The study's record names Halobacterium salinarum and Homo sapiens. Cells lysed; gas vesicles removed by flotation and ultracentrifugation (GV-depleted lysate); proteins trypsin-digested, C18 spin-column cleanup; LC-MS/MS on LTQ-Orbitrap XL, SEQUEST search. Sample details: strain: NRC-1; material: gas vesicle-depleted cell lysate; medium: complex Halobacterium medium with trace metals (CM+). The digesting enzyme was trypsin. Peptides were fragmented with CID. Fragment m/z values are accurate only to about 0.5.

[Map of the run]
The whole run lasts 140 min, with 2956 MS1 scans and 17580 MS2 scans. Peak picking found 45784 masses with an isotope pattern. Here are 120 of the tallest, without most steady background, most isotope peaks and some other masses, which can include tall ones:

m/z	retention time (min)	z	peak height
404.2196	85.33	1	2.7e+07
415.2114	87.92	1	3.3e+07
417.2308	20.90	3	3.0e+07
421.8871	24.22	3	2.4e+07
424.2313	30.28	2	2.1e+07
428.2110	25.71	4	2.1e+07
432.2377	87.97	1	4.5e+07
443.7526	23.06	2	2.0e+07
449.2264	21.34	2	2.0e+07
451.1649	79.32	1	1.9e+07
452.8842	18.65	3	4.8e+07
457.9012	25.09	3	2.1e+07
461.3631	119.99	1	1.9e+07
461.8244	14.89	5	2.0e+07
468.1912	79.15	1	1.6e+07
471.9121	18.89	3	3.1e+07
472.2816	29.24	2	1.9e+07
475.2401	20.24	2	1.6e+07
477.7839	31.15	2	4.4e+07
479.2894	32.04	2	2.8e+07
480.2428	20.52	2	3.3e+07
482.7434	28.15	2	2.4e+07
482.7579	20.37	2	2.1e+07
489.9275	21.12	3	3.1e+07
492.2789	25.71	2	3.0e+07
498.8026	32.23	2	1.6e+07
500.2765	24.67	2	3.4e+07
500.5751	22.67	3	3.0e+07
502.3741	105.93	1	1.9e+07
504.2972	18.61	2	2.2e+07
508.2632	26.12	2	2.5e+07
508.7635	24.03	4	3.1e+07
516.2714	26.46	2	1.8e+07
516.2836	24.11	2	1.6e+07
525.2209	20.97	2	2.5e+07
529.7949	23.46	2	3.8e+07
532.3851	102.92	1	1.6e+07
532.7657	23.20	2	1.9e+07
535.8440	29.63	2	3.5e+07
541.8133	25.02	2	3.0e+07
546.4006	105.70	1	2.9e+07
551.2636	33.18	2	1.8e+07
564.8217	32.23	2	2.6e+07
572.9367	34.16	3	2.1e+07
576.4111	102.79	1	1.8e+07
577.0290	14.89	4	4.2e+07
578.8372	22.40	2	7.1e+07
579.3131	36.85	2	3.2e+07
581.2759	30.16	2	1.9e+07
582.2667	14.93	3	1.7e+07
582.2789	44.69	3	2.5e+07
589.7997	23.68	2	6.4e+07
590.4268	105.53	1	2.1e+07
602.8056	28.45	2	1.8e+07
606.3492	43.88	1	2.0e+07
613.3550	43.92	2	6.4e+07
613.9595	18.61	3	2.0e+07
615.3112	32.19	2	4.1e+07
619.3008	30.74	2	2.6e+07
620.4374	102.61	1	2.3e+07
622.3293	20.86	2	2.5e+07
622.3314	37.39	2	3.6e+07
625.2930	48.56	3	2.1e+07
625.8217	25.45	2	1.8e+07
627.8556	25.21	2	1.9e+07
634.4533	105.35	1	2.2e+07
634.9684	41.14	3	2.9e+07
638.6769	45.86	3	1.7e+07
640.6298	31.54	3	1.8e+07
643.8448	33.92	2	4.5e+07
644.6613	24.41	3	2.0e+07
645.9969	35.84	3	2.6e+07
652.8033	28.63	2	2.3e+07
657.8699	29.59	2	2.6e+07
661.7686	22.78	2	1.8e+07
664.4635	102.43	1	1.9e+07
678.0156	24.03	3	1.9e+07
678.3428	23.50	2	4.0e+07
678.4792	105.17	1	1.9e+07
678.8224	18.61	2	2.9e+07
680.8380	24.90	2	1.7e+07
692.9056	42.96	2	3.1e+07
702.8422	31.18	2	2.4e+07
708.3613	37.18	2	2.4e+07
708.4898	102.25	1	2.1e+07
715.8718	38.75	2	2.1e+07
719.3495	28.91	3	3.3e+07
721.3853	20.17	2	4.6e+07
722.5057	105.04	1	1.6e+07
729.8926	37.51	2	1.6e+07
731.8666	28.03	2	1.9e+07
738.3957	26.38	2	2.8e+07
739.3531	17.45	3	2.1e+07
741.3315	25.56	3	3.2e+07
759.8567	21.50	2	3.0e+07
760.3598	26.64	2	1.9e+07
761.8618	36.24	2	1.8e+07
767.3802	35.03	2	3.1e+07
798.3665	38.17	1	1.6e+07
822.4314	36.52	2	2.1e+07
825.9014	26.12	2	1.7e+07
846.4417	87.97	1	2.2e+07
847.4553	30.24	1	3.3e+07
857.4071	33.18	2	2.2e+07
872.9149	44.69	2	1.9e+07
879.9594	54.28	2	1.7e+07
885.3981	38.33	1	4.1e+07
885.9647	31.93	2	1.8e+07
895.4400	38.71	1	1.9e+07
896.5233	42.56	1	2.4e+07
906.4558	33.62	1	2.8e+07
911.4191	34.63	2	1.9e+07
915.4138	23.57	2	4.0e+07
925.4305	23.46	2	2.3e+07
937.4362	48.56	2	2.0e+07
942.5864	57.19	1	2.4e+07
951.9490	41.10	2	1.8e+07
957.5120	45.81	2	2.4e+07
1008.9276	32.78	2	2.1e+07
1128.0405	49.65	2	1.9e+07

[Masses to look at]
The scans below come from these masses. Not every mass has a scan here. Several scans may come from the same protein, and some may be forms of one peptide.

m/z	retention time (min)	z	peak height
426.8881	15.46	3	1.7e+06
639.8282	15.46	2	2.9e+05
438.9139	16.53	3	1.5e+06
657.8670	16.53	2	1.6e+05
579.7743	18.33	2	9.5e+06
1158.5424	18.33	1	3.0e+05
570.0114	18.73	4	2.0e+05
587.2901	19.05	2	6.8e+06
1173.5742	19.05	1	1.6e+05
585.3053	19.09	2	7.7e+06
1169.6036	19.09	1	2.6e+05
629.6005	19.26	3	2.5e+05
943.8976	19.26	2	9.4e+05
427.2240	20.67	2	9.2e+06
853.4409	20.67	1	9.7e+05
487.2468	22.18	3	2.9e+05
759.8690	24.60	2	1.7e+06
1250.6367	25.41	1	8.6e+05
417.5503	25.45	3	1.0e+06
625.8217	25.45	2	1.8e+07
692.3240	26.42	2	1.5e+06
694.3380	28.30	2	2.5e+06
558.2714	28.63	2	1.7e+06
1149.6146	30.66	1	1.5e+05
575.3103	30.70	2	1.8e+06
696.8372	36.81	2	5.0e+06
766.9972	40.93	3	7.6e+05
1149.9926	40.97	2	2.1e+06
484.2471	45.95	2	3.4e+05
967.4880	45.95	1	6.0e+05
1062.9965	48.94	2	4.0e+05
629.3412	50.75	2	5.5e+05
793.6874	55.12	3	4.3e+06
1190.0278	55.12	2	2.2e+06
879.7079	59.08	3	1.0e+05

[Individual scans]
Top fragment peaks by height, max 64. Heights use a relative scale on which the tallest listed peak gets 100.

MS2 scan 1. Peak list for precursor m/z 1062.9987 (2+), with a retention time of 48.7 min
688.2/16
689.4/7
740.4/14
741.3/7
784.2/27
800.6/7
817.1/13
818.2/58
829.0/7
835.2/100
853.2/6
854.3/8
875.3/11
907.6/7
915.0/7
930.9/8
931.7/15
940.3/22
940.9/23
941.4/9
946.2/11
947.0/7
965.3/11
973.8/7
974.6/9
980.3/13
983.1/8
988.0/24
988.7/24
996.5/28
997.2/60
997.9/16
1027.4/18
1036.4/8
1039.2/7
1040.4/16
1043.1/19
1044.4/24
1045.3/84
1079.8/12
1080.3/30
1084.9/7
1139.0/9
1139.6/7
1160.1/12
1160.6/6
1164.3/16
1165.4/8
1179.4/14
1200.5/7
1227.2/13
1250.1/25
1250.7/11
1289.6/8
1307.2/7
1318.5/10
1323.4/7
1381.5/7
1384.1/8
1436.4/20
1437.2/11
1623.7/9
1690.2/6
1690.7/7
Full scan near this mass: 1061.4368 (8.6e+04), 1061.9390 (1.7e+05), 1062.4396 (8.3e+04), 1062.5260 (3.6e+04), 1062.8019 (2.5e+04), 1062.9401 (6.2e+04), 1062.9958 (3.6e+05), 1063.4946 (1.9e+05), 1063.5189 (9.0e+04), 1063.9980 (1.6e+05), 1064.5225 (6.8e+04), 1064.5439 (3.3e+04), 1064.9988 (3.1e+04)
Peaks accounted for:
mz,ion
875.3,b8
946.2,b9
947.0,b9 iso1
965.3,y8
1027.4,b10-18
1045.3,b10
1080.3,y9
1160.6,b11
1179.4,y10
1250.1,y11
1436.4,y13
Match: FVEIAESVAVDDPLDEETF (toss-up, 50%) / other (toss-up, 50%)

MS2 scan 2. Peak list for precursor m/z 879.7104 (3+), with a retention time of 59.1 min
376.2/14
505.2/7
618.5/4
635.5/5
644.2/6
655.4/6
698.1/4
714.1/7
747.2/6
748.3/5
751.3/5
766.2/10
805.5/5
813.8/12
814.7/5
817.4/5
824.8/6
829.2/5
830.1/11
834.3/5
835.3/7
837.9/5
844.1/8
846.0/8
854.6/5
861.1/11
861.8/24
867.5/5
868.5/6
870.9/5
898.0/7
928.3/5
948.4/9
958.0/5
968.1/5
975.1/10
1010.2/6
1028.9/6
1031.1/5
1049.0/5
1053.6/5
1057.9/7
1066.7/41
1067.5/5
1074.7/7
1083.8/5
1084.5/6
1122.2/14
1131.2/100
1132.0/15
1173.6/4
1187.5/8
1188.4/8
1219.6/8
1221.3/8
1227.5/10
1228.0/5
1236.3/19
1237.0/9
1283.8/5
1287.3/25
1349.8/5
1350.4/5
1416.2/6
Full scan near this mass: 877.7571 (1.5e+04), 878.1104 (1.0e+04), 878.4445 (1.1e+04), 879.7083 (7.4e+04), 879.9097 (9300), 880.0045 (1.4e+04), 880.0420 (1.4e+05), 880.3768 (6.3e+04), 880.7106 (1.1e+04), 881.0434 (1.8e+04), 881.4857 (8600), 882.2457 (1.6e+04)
Peaks accounted for:
mz,ion
376.2,y3
505.2,y4
644.2,b11^2
747.2,y6
766.2,b13^2
817.4,b7
928.3,b8-18
1066.7,b18^2
1131.2,b19^2
1188.4,b10
1221.3,y10
1227.5,b21-18^2
1236.3,b21^2
1287.3,b11
1350.4,y11
Match: EESEDNLEELVEDDEDELEPLF (very likely, 90%)

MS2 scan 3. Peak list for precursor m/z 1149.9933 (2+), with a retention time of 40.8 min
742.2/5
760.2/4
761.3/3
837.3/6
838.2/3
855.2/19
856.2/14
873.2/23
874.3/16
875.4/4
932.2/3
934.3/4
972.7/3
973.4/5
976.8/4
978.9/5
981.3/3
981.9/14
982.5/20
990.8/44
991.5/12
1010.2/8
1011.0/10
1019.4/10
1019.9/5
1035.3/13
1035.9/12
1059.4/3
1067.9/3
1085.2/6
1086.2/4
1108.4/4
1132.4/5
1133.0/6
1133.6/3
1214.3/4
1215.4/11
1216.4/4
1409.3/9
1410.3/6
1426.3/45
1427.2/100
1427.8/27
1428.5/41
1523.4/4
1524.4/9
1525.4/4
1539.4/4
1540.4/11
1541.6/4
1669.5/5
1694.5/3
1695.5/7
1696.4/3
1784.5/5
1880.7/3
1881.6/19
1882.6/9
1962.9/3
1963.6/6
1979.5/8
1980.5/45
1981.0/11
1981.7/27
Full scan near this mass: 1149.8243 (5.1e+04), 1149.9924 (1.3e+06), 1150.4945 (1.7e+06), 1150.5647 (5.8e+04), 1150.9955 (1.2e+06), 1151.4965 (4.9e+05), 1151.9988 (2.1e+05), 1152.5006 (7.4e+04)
Peaks accounted for:
mz,ion
742.2,b7-18
760.2,b7
855.2,b8-18
873.2,b8
874.3,b8 iso1
990.8,b18^2
1035.3,y19^2
1426.3,y13
1694.5,b16
1962.9,b18-17
Match: TELGDDEIPDGHEDGNWVGPF (near certain, 99%)

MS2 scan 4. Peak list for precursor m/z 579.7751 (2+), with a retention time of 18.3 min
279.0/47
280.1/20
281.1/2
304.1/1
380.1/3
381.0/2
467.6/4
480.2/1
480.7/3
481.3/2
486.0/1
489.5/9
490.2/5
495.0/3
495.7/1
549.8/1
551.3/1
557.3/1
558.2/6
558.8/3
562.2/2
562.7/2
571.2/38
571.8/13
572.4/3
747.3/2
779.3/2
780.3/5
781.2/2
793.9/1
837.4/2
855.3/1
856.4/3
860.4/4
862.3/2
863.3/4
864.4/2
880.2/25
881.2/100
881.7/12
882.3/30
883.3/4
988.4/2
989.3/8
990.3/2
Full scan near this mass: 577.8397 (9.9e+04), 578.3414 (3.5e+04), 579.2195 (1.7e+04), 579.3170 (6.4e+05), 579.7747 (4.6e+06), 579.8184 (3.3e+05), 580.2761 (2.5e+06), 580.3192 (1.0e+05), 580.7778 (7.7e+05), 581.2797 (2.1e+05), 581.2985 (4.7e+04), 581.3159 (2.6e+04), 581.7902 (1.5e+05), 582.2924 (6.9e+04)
Peaks accounted for:
mz,ion
279.0,y2
380.1,y3
489.5,b9^2
495.0,y4
779.3,b7
863.3,b8-17
864.4,b8-17 iso1
880.2,b8
Match: AVEIHNDTPY (near certain, 98%)

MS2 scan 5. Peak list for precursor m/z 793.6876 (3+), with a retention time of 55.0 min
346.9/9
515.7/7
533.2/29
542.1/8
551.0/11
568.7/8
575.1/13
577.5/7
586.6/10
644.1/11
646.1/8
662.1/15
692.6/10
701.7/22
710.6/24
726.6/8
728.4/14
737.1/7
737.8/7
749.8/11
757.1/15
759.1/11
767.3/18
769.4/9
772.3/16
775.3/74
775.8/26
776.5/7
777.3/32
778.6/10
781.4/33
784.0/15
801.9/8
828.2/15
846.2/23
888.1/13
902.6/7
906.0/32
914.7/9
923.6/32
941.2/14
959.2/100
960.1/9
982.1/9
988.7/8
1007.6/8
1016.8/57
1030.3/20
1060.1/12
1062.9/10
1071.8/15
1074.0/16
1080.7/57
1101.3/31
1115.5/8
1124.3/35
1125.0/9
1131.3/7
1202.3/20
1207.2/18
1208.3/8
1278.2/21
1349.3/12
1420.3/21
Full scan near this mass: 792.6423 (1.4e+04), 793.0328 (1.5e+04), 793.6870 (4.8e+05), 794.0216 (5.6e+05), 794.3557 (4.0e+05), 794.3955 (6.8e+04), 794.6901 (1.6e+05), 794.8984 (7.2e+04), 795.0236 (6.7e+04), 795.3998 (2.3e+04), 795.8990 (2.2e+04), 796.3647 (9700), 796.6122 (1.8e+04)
Peaks accounted for:
mz,ion
346.9,y3
515.7,b11^2
533.2,y4
542.1,b12-18^2
551.0,b12^2
575.1,b6
577.5,b13-18^2
586.6,b13^2
644.1,b14^2 or y5-18
662.1,y5
692.6,b15-18^2
701.7,b15^2
728.4,b16-18^2
737.8,b16^2
757.1,b8-18
759.1,y6-18
775.3,b8
777.3,y6
801.9,b17^2
828.2,b9-18
846.2,b9
888.1,y7-18
906.0,y7
914.7,b19-18^2
923.6,b19^2
941.2,b10-18
959.2,b10
960.1,b10 iso1
1007.6,b20-18^2
1016.8,b20^2
1030.3,b11
1071.8,b21-18^2
1080.7,b21^2
1101.3,b12
1115.5,b22-18^2
1124.3,b22^2
1207.2,y10
1208.3,y10 iso1
1278.2,y11
1349.3,y12
1420.3,y13
Match: GTTTDVEAAIAAADDAEDEWQSL (near certain, 99%)

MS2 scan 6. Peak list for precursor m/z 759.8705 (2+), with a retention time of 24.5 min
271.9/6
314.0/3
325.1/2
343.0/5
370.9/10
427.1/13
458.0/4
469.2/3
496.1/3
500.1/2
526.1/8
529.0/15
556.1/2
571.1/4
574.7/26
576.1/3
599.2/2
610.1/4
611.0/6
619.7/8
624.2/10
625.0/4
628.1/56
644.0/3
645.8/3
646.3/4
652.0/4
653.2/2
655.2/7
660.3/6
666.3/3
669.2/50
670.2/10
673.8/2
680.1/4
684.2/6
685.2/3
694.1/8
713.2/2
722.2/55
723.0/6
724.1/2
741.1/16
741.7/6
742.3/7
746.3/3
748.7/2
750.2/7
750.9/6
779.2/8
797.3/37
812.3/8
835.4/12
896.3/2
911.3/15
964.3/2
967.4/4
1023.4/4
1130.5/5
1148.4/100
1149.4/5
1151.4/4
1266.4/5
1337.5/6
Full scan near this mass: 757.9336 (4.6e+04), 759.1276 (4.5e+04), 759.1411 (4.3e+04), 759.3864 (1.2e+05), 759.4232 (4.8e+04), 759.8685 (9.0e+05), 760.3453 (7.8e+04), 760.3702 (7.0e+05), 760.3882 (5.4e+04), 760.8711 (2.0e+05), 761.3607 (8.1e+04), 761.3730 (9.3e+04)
Peaks accounted for:
mz,ion
271.9,b3
343.0,a4
370.9,b4
496.1,y4
526.1,y9^2
574.7,y10^2
624.2,y11^2
666.3,b7-18
669.2,b13^2
673.8,y12^2
684.2,b7
685.2,b7 iso1
722.2,y6
750.9,prec-18^2
779.2,b8-18
797.3,b8
835.4,y7
964.3,y8
1023.4,b10
1130.5,y10-18
1148.4,y10
1149.4,y10 iso1
1151.4,b11
1266.4,b12
1337.5,b13
Match: GDVVPSEIPEKDAY (near certain, 99%)

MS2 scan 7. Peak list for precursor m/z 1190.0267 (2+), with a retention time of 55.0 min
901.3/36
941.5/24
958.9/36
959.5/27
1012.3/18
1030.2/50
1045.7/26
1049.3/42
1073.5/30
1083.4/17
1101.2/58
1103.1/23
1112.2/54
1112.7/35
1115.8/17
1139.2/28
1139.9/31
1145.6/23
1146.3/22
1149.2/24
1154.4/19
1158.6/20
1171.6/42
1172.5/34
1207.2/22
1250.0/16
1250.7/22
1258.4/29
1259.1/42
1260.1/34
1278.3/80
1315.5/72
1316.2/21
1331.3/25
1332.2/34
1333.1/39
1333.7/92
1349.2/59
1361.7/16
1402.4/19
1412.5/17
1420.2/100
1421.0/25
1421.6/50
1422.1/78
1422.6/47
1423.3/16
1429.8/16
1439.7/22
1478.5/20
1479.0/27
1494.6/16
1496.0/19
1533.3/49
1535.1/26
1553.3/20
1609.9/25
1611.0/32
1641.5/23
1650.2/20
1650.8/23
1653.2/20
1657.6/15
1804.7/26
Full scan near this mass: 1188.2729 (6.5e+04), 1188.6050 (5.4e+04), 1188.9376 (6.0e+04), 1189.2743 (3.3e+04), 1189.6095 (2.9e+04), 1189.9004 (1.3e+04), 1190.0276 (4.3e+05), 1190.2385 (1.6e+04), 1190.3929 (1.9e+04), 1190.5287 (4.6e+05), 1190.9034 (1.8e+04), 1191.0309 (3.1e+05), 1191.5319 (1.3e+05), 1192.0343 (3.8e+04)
Same neutral mass as scan 5, at another charge and at about the same time. The peaks in common include that scan's b11, b12, y10, y11, y12 and y13.
Peaks accounted for:
mz,ion
1012.3,b11-18
1030.2,b11
1083.4,b12-18
1101.2,b12
1154.4,b13-18
1207.2,y10
1278.3,y11
1331.3,y12-18
1349.2,y12
1402.4,b15
1420.2,y13
1533.3,y14
1657.6,y16-18
1804.7,y17
Match: GTTTDVEAAIAAADDAEDEWQSL (likely, 75%) / other (long shot, 25%)

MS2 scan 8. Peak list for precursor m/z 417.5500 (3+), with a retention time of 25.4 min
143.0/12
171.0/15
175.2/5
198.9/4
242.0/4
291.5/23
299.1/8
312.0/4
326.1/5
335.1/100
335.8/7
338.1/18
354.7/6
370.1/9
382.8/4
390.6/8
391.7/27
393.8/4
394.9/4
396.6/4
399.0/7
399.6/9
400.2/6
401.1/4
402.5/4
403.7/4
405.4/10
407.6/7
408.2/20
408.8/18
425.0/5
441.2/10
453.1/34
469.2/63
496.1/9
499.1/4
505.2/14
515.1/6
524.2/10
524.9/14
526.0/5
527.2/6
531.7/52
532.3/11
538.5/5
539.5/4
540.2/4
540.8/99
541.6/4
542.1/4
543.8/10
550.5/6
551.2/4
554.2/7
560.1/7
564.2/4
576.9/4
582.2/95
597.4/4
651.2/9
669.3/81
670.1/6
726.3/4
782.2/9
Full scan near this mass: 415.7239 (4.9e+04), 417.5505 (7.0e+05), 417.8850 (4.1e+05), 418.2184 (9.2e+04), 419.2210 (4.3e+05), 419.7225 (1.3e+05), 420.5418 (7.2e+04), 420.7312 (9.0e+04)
Peaks accounted for:
mz,ion
143.0,a2
171.0,b2
242.0,b3
291.5,b7^2 or y4^2
299.1,b4
335.1,b8^2
338.1,y2
370.1,b5
391.7,y6^2
399.6,b9^2
441.2,y7^2
453.1,y3
469.2,b6
505.2,y9^2
531.7,y10-18^2
540.8,y10^2
582.2,y4 or b7
597.4,y11^2
651.2,y5-18
669.3,y5 or b8
782.2,y6
Match: GLAGAVISEDYR (near certain, 99%)

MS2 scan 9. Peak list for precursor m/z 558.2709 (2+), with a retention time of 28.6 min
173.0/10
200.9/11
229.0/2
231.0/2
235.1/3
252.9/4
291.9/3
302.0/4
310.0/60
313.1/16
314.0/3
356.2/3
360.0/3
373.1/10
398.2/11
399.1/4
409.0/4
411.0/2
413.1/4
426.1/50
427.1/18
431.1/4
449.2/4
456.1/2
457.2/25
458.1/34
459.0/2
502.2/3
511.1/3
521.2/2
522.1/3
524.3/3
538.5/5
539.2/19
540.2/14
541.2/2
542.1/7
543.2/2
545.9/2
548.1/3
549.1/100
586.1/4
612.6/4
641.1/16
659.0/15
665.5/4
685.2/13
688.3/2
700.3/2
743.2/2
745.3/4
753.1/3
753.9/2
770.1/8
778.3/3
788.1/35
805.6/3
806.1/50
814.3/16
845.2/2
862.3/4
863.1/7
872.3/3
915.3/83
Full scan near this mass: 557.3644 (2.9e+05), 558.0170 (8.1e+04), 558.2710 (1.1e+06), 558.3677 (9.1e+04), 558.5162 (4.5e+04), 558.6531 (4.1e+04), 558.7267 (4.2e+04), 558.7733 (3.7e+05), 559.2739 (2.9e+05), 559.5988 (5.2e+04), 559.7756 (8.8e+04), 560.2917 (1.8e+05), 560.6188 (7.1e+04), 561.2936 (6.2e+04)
Peaks accounted for:
mz,ion
173.0,a2
200.9,b2
252.9,y2
291.9,y3-18
302.0,b3
310.0,y3
413.1,b4-18
431.1,b4
457.2,y4
458.1,y8^2
542.1,b5-18
543.2,b5-18 iso1
549.1,prec-18^2
641.1,b6-18
659.0,b6
685.2,y6
788.1,b7-18
806.1,b7
814.3,y7
845.2,b8-18
863.1,b8
915.3,y8
Match: SITEEVFGPH (near certain, 99%)

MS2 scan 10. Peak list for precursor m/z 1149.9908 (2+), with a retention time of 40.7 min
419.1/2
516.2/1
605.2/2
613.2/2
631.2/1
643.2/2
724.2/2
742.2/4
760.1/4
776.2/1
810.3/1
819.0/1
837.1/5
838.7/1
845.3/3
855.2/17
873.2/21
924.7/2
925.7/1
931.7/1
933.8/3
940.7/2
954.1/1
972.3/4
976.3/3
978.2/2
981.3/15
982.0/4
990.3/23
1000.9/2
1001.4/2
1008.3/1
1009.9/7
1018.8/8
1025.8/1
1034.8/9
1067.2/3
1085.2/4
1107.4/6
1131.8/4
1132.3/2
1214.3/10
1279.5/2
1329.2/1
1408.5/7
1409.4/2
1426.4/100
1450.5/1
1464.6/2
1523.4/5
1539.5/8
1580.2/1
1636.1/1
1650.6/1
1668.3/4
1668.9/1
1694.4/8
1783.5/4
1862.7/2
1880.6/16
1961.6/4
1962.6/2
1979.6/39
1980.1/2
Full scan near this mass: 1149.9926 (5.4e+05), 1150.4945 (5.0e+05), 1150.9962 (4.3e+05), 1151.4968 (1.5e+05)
Same precursor as scan 3 and at about the same time. The peaks in common include that scan's b7, b8, b16 and y13.
Peaks accounted for:
mz,ion
605.2,y5
742.2,b7-18
760.1,b7
776.2,y7
845.3,a8
855.2,b8-18
873.2,b8
981.3,b18-18^2
990.3,b18^2
1018.8,b19^2
1034.8,y19^2
1067.2,b10-18
1085.2,b10
1214.3,y11
1426.4,y13
1523.4,b14
1539.5,y14
1694.4,b16
1783.5,y16
1880.6,b17
1961.6,b18-18
1979.6,b18
Match: TELGDDEIPDGHEDGNWVGPF (near certain, 99%)

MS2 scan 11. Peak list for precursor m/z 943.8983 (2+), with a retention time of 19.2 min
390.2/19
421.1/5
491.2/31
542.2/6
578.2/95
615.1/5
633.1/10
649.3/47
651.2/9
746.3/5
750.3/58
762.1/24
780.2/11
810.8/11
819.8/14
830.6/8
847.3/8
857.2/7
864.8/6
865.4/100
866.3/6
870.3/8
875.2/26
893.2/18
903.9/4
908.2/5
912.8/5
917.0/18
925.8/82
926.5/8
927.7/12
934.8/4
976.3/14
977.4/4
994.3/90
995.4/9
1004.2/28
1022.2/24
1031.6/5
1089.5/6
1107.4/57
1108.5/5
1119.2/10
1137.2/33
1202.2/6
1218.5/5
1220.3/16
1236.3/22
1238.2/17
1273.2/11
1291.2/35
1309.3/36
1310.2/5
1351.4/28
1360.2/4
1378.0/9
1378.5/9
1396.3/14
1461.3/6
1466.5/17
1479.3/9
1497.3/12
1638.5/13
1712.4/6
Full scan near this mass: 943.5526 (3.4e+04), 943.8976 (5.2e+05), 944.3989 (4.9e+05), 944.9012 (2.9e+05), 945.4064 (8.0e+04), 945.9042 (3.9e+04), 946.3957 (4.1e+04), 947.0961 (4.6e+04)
Peaks accounted for:
mz,ion
390.2,y3
421.1,b4
491.2,y4
578.2,y5
633.1,b6-18
649.3,y6
651.2,b6
750.3,y7
762.1,b7-18
780.2,b7
810.8,y15-18^2
819.8,y15^2
847.3,y8-18
865.4,y8
866.3,y8 iso1
870.3,y16^2
875.2,b8-18
893.2,b8
934.8,prec-18^2
976.3,y9-18
994.3,y9
995.4,y9 iso1
1004.2,b9-18
1022.2,b9
1089.5,y10-18
1107.4,y10
1108.5,y10 iso1
1119.2,b10-18
1137.2,b10
1218.5,y11-18
1220.3,b11-18
1236.3,y11
1238.2,b11
1291.2,b12-18
1309.3,b12
1310.2,b12 iso1
1351.4,y12
1378.5,b13-18
1396.3,b13
1466.5,y13
1497.3,b14
1638.5,y15
1712.4,b16
Match: FTGDDDELEDTASTTNR (near certain, 99%)

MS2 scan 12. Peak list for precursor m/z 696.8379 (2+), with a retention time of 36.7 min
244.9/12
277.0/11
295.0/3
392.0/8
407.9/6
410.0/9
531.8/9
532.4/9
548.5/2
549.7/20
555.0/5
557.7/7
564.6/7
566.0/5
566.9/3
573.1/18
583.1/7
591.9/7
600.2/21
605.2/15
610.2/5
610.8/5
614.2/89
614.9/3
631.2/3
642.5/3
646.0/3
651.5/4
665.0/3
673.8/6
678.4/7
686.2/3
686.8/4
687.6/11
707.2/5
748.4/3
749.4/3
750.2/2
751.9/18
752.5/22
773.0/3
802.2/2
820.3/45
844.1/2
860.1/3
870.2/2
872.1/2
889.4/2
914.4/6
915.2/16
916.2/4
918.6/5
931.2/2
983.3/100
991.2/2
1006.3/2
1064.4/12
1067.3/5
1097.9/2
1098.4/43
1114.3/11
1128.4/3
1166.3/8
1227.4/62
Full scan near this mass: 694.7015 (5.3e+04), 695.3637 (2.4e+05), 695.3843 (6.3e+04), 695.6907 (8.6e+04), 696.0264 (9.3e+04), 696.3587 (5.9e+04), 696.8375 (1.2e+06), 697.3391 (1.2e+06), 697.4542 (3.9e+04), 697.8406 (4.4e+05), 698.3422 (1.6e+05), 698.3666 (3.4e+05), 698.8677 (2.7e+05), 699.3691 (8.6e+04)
Peaks accounted for:
mz,ion
277.0,y2-18
295.0,y2
392.0,y3-18
410.0,y3
549.7,b9^2
555.0,y4-18
573.1,y4
605.2,b10-18^2
614.2,b10^2
686.2,y5
687.6,prec-18^2
707.2,b6
802.2,b7-18
820.3,b7
983.3,b8
1067.3,y8
1098.4,b9
1166.3,y9
1227.4,b10
Match: LIVHEDLYDEF (near certain, 99%)

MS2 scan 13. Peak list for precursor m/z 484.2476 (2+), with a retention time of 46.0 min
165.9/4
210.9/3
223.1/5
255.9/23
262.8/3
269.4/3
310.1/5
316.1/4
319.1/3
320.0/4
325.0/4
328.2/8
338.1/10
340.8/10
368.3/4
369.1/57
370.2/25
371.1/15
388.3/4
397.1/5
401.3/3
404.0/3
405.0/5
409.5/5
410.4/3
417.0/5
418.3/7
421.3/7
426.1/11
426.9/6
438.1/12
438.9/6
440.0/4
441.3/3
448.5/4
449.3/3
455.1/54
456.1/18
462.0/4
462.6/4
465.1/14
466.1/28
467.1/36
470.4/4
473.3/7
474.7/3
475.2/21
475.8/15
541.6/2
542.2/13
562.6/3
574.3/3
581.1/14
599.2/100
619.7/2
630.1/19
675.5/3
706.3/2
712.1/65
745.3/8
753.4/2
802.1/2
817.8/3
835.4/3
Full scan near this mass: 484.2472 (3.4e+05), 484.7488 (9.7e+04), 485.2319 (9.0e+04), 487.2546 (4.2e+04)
Peaks accounted for:
mz,ion
165.9,y1
223.1,y2
255.9,b3
320.0,y3-18
338.1,y3
369.1,b4
426.1,b5
465.1,b6-18
467.1,y4-18
475.2,prec-18^2
542.2,y5
581.1,y6-18
599.2,y6
630.1,b7
712.1,y7
745.3,b8
802.1,b9
Match: AALIGGFDGF (near certain, 99%)

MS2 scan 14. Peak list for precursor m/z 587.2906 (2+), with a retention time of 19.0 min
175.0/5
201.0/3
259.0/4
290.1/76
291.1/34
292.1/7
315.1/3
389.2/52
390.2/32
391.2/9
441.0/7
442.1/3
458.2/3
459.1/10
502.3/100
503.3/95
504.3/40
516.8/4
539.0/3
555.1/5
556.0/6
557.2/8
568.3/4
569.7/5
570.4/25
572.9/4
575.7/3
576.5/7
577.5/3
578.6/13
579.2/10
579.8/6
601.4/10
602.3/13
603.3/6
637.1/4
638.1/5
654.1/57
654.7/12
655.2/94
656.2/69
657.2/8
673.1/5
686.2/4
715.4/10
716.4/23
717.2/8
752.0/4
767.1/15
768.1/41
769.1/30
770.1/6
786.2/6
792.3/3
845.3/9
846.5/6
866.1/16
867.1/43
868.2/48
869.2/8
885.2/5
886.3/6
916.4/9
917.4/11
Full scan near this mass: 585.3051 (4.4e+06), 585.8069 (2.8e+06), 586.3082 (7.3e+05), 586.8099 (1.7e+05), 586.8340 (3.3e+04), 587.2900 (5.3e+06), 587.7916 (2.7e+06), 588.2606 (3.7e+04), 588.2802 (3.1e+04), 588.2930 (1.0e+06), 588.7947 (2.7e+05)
Peaks accounted for:
mz,ion
175.0,y1
259.0,b2
290.1,y2
389.2,y3
458.2,y8^2
459.1,b4
502.3,y4
601.4,y5
655.2,b6-17
715.4,y6
Match: EEAENVLVDR (near certain, 99%)

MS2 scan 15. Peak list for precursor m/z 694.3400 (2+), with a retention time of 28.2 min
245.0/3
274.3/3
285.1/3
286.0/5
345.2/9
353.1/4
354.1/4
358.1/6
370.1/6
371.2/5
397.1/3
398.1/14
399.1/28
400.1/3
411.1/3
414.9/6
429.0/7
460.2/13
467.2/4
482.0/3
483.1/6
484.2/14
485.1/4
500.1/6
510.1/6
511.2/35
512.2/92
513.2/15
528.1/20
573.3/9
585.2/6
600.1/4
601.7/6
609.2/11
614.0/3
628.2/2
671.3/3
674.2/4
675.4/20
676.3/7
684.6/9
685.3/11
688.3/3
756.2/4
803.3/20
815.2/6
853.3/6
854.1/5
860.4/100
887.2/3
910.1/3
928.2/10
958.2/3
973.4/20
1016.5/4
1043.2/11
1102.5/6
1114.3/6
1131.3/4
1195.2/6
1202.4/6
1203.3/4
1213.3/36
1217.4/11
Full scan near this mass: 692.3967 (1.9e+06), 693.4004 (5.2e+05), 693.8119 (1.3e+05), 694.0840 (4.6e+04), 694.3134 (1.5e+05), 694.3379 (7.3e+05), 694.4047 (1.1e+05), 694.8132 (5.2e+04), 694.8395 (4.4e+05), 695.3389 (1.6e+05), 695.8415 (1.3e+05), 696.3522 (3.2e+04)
Peaks accounted for:
mz,ion
286.0,b3
345.2,y3
397.1,b4-18
398.1,b4-17
460.2,y4
528.1,b5
573.3,y5
585.2,b6
609.2,y11^2
671.3,y6-17
685.3,prec-18^2
688.3,y6
803.3,y7
815.2,b8
860.4,y8
973.4,y9
1102.5,y10
1213.3,b12
1217.4,y11
Match: AVDELGDDLDAVR (near certain, 99%)

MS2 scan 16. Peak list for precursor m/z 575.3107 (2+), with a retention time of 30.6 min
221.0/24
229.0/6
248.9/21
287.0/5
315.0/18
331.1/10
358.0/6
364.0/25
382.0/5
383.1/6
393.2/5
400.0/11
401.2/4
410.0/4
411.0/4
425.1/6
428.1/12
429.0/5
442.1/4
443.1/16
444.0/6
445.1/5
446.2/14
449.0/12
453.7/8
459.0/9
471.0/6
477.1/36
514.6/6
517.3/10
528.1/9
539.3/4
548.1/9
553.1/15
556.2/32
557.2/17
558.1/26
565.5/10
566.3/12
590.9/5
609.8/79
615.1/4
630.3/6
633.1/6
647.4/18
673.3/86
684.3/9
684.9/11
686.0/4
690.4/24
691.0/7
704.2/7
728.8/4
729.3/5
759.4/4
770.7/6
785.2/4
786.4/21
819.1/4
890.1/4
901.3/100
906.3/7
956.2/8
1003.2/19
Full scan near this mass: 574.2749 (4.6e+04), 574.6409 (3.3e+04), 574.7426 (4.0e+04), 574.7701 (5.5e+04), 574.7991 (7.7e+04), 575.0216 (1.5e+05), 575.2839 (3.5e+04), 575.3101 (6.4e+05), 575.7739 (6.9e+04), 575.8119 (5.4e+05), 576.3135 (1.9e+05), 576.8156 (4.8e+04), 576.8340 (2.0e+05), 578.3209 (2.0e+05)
Peaks accounted for:
mz,ion
221.0,a2
248.9,b2
331.1,y3
364.0,b3
428.1,y4-18
446.2,y4
449.0,a4
477.1,b4
517.3,y5
556.2,y6-18
566.3,prec-18^2
633.1,b6
673.3,y7
704.2,b7
786.4,y8
819.1,b8
901.3,y9
Match: TFDIVGADAIK (near certain, 99%)

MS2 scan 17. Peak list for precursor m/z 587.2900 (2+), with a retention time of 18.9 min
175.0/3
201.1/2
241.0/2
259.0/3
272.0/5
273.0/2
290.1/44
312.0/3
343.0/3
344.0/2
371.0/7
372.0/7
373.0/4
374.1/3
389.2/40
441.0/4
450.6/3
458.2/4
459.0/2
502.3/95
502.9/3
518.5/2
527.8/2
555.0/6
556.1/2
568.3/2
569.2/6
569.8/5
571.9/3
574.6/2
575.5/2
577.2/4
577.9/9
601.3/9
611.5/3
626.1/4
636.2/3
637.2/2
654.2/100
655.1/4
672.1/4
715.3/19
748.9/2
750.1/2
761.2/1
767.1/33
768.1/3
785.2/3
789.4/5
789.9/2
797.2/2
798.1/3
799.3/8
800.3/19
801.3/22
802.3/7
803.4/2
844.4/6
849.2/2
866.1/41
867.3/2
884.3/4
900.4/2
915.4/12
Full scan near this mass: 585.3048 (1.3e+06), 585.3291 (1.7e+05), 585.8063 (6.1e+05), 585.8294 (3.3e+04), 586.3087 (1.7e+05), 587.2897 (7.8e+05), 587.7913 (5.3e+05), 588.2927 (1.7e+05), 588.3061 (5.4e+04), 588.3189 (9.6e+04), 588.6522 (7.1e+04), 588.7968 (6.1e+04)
Same precursor as scan 14 and at about the same time. The peaks in common include that scan's b2, y1, y2, y3, y4, y5, y6 and y8^2.
Peaks accounted for:
mz,ion
175.0,y1
259.0,b2
272.0,y2-18
290.1,y2
312.0,b3-18
389.2,y3
441.0,b4-18
458.2,y8^2
502.3,y4
577.9,prec-18^2
601.3,y5
654.2,b6-18
672.1,b6
715.3,y6
785.2,b7
844.4,y7
884.3,b8
915.4,y8
Match: EEAENVLVDR (near certain, 99%)

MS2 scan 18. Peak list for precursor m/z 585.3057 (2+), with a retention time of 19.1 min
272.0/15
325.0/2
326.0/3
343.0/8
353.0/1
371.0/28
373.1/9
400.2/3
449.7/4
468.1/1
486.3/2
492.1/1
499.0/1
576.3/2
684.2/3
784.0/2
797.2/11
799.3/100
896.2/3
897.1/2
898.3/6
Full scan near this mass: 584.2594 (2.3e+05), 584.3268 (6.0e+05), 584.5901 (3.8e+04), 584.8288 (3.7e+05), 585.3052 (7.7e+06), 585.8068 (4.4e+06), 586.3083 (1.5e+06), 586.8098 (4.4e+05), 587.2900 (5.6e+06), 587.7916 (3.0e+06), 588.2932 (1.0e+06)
Compared with scan 6, this peptide measures about 349.13 Da lighter. The peaks in common include scan 6's b3, b4 and b8. Moved by the same mass, divided by the ion's charge: scan 6's y6 to 373.1 (y3 here), y7 to 486.3 (y4 here), y10 to 799.3 (y7 here), y10^2 to 400.2 (y7^2 here), y11^2 to 449.7 (y8^2 here).
Peaks accounted for:
mz,ion
272.0,b3
343.0,a4
371.0,b4
373.1,y3
400.2,y7^2
449.7,y8^2
486.3,y4
797.2,b8
799.3,y7
898.3,y8
Match: GDVVPSEIPEK (near certain, 99%)

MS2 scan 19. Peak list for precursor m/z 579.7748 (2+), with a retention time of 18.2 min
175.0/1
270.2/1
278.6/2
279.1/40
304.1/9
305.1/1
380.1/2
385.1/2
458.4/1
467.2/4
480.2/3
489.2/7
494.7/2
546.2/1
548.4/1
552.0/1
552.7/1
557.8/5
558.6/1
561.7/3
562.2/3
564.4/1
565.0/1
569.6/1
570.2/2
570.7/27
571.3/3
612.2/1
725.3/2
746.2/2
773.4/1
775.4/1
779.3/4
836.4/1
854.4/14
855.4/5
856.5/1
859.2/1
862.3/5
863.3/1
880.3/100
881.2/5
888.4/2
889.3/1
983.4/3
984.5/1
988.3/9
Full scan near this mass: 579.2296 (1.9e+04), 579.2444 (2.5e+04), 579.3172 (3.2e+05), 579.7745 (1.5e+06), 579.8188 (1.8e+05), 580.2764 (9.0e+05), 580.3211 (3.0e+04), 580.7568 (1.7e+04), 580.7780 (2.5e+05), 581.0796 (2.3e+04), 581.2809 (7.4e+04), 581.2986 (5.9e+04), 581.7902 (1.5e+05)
Same precursor as scan 4 and at about the same time. The peaks in common include scan 4's b7, b8, b9^2, y2 and y3.
Peaks accounted for:
mz,ion
279.1,y2
380.1,y3
489.2,b9^2
494.7,y8^2
570.7,prec-18^2
746.2,y6
779.3,b7
862.3,b8-18
880.3,b8
881.2,b8 iso1
988.3,y8
Match: AVEIHNDTPY (near certain, 99%)

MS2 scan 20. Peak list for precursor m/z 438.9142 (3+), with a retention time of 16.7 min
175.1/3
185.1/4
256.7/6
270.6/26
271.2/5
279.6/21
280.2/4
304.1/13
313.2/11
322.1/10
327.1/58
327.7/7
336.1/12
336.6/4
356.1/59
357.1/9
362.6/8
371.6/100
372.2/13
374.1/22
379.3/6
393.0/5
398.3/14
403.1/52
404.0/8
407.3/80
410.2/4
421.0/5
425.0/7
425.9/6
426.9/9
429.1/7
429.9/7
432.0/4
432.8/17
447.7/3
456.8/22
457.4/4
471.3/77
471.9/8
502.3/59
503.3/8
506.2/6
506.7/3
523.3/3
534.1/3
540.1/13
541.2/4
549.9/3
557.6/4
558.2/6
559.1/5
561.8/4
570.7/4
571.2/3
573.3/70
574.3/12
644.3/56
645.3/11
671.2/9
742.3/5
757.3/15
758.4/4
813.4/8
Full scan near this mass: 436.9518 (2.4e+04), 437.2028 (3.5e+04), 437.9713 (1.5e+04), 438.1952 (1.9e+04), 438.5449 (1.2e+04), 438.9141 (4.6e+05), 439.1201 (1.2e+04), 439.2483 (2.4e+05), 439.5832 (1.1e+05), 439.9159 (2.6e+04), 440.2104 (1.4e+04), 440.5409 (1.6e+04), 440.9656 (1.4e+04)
Peaks accounted for:
mz,ion
175.1,y1
279.6,b5^2
304.1,y2
327.1,b6-18^2
336.1,b6^2
356.1,b3-18
357.1,b3-18 iso1
371.6,b7^2
374.1,b3
379.3,y7^2
398.3,b8-18^2
403.1,y3
404.0,y3 iso1
407.3,b8^2
432.8,prec-18^3
456.8,b9^2
471.3,y9^2
502.3,y4
503.3,y4 iso1
506.2,b10^2
540.1,b5-18 or y10^2
558.2,b5
573.3,y5
574.3,y5 iso1
644.3,y6
645.3,y6 iso1
671.2,b6
742.3,b7
757.3,y7
758.4,y7 iso1
813.4,b8
Match: HVHPSIAAVVER (near certain, 99%)

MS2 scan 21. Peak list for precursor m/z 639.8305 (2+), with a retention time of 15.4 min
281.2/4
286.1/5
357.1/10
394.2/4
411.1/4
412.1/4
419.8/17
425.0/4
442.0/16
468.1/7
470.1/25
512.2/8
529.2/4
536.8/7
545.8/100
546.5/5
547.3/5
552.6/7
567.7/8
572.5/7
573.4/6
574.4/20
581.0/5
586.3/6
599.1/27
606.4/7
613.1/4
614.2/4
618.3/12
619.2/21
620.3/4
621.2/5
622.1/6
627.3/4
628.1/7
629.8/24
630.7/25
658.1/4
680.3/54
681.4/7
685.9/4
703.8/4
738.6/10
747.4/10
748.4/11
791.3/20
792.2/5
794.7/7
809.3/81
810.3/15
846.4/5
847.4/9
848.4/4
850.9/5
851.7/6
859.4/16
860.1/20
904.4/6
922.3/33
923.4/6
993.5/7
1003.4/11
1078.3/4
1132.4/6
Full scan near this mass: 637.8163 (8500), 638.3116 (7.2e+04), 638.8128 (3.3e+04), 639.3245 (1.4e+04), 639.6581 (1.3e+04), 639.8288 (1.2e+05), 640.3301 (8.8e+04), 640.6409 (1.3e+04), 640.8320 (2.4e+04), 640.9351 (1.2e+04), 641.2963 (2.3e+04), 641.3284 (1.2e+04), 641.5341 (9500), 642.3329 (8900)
Peaks accounted for:
mz,ion
286.1,b3
357.1,b4 or y3-18
470.1,b5
512.2,y4
545.8,y10^2
574.4,y11^2
599.1,b6
630.7,prec-18^2
680.3,y6
681.4,y6 iso1
791.3,y7-18
809.3,y7
810.3,y7 iso1
922.3,y8
923.4,y8 iso1
993.5,y9
1003.4,b10
1132.4,b11
Match: MGPAIEPAHVEK (near certain, 99%)

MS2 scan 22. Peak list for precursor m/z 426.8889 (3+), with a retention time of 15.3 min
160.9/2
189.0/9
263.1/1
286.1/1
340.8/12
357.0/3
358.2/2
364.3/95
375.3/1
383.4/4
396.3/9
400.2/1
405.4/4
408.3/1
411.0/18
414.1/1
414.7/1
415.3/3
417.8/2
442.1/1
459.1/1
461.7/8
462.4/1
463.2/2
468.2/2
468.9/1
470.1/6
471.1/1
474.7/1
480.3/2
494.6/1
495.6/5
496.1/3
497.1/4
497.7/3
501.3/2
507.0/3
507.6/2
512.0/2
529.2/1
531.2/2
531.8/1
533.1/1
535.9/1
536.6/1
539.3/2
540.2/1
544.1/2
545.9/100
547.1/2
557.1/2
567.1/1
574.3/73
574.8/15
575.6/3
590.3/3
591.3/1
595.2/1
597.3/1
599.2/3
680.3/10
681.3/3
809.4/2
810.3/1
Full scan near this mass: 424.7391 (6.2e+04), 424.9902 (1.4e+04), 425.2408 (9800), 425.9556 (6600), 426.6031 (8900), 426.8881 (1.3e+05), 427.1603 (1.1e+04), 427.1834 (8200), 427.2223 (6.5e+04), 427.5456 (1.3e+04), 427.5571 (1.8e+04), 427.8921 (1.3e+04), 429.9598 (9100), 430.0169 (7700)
The same neutral mass as scan 21, in a different charge state and at about the same time. Shared peaks include scan 21's b5, b6, y4, y6, y10^2 and y11^2.
Peaks accounted for:
mz,ion
160.9,a2
189.0,b2
340.8,y6^2
357.0,b4
364.3,y10^3
396.3,y7-18^2
405.4,y7^2
461.7,y8^2
470.1,b5
471.1,b5 iso1
512.0,y4
545.9,y10^2
574.3,y11^2
599.2,b6
680.3,y6
681.3,y6 iso1
Match: MGPAIEPAHVEK (near certain, 99%)

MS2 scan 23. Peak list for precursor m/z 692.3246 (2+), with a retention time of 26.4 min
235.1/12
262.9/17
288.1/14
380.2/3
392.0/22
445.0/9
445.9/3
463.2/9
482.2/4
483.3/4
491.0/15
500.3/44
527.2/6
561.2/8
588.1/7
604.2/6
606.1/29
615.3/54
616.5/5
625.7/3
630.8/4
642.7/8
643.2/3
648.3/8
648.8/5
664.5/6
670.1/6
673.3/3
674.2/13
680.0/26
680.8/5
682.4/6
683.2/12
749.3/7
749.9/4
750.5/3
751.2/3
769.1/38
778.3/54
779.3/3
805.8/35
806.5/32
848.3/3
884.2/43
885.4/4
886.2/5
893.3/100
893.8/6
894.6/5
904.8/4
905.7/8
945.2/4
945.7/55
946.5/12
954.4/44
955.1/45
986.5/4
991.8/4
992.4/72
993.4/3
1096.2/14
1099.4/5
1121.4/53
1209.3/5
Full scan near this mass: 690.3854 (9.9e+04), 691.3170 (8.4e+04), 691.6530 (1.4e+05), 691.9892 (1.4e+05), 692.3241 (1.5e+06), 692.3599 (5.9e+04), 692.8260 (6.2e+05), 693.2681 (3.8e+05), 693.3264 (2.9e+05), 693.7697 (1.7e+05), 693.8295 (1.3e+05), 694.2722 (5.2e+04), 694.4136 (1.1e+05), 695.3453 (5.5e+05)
Peaks accounted for:
mz,ion
235.1,a2
262.9,b2
288.1,y2
392.0,b3
463.2,a4
482.2,y4-18
491.0,b4
500.3,y4
561.2,y9^2
588.1,b5-18
606.1,b5
615.3,y5
616.5,y5 iso1
642.7,y10^2
683.2,prec-18^2
751.2,b6-18
769.1,b6
778.3,y6
779.3,y6 iso1
884.2,b7
893.3,y7
992.4,y8
993.4,y8 iso1
1096.2,b9
1121.4,y9
1209.3,b10
Match: VYEVDYDPDLR (near certain, 99%)

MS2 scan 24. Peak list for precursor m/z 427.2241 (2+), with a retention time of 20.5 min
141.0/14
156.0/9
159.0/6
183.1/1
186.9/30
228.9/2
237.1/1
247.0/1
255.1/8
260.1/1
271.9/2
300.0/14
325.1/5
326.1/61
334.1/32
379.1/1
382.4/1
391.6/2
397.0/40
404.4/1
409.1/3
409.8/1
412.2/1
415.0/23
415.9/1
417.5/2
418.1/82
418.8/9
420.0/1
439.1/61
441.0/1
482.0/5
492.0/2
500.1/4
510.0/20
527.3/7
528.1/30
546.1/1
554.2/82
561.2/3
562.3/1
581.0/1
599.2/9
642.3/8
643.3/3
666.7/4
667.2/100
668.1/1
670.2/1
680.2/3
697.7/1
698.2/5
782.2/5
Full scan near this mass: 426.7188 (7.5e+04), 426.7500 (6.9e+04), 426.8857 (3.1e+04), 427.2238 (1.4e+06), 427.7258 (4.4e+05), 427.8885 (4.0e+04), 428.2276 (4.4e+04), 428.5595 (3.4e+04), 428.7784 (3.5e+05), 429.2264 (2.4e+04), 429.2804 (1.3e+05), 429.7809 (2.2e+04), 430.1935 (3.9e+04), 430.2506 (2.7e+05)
Peaks accounted for:
mz,ion
156.0,y1
159.0,a2
186.9,b2
255.1,y2
300.0,b3
325.1,y6-18^2
326.1,y3
334.1,y6^2
391.6,y7^2
397.0,b4-18
415.0,b4
415.9,b4 iso1
418.1,prec-18^2
439.1,y4
500.1,a5
528.1,b5
554.2,y5
599.2,b6
667.2,y6
668.1,y6 iso1
680.2,b7-18
698.2,b7
782.2,y7
Match: ADLDIAVH (near certain, 99%)

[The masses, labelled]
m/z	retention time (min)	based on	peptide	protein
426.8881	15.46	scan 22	MGPAIEPAHVEK	aldY2
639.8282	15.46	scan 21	MGPAIEPAHVEK	aldY2
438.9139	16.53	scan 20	HVHPSIAAVVER	pncB
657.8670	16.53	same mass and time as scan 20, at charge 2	HVHPSIAAVVER	pncB
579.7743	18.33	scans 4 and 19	AVEIHNDTPY	aldY2
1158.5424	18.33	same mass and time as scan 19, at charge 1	AVEIHNDTPY	aldY2
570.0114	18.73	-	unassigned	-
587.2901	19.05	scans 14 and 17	EEAENVLVDR	aldY2
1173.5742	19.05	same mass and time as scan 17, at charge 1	EEAENVLVDR	aldY2
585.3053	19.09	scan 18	GDVVPSEIPEK	aldY2
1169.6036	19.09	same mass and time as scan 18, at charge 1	GDVVPSEIPEK	aldY2
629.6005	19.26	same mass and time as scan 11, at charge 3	FTGDDDELEDTASTTNR	cetZ1
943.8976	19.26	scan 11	FTGDDDELEDTASTTNR	cetZ1
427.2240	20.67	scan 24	ADLDIAVH	aldY2
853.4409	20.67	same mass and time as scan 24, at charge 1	ADLDIAVH	aldY2
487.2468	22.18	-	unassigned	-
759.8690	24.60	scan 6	GDVVPSEIPEKDAY	aldY2
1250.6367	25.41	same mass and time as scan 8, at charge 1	GLAGAVISEDYR	aldY2
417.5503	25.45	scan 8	GLAGAVISEDYR	aldY2
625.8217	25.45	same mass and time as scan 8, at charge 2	GLAGAVISEDYR	aldY2
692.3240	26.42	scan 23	VYEVDYDPDLR	aldY2
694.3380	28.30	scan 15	AVDELGDDLDAVR	pncB
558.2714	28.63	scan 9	SITEEVFGPH	aldY2
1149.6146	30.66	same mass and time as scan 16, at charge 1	TFDIVGADAIK	pncB
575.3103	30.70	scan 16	TFDIVGADAIK	pncB
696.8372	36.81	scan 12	LIVHEDLYDEF	aldY2
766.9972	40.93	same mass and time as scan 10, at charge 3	TELGDDEIPDGHEDGNWVGPF	aldY2
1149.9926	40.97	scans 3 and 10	TELGDDEIPDGHEDGNWVGPF	aldY2
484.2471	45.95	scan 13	AALIGGFDGF	pncB
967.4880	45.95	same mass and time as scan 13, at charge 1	AALIGGFDGF	pncB
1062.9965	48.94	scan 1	FVEIAESVAVDDPLDEETF (only a guess)	aldY2, if the peptide is right
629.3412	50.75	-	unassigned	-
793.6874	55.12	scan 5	GTTTDVEAAIAAADDAEDEWQSL	aldY2
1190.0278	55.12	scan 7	GTTTDVEAAIAAADDAEDEWQSL (uncertain)	aldY2, if the peptide is right
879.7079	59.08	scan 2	EESEDNLEELVEDDEDELEPLF	cetZ1

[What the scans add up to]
- Scans 2 and 11: 2 peptides of Tubulin-like protein CetZ (cetZ1, A0A510N7Y8). These scans cover residues 253-269 and 373-394 of its 394 residues.
- Scans 3, 4, 5, 6, 8, 9, 10, 12, 14, 17, 18, 19, 21, 22, 23 and 24: 12 peptides of Aldehyde dehydrogenase (aldY2, Q9HRB5). These scans cover residues 37-59, 120-133, 260-267, 287-297, 320-331, 341-392 and 405-426 of its 503 residues. Scans 1 and 7 may belong here too.
- Scans 13, 15, 16 and 20: 4 peptides of Nicotinate phosphoribosyltransferase (pncB, A0A510NAI0). These scans cover residues 2-12, 135-156 and 220-232 of its 381 residues.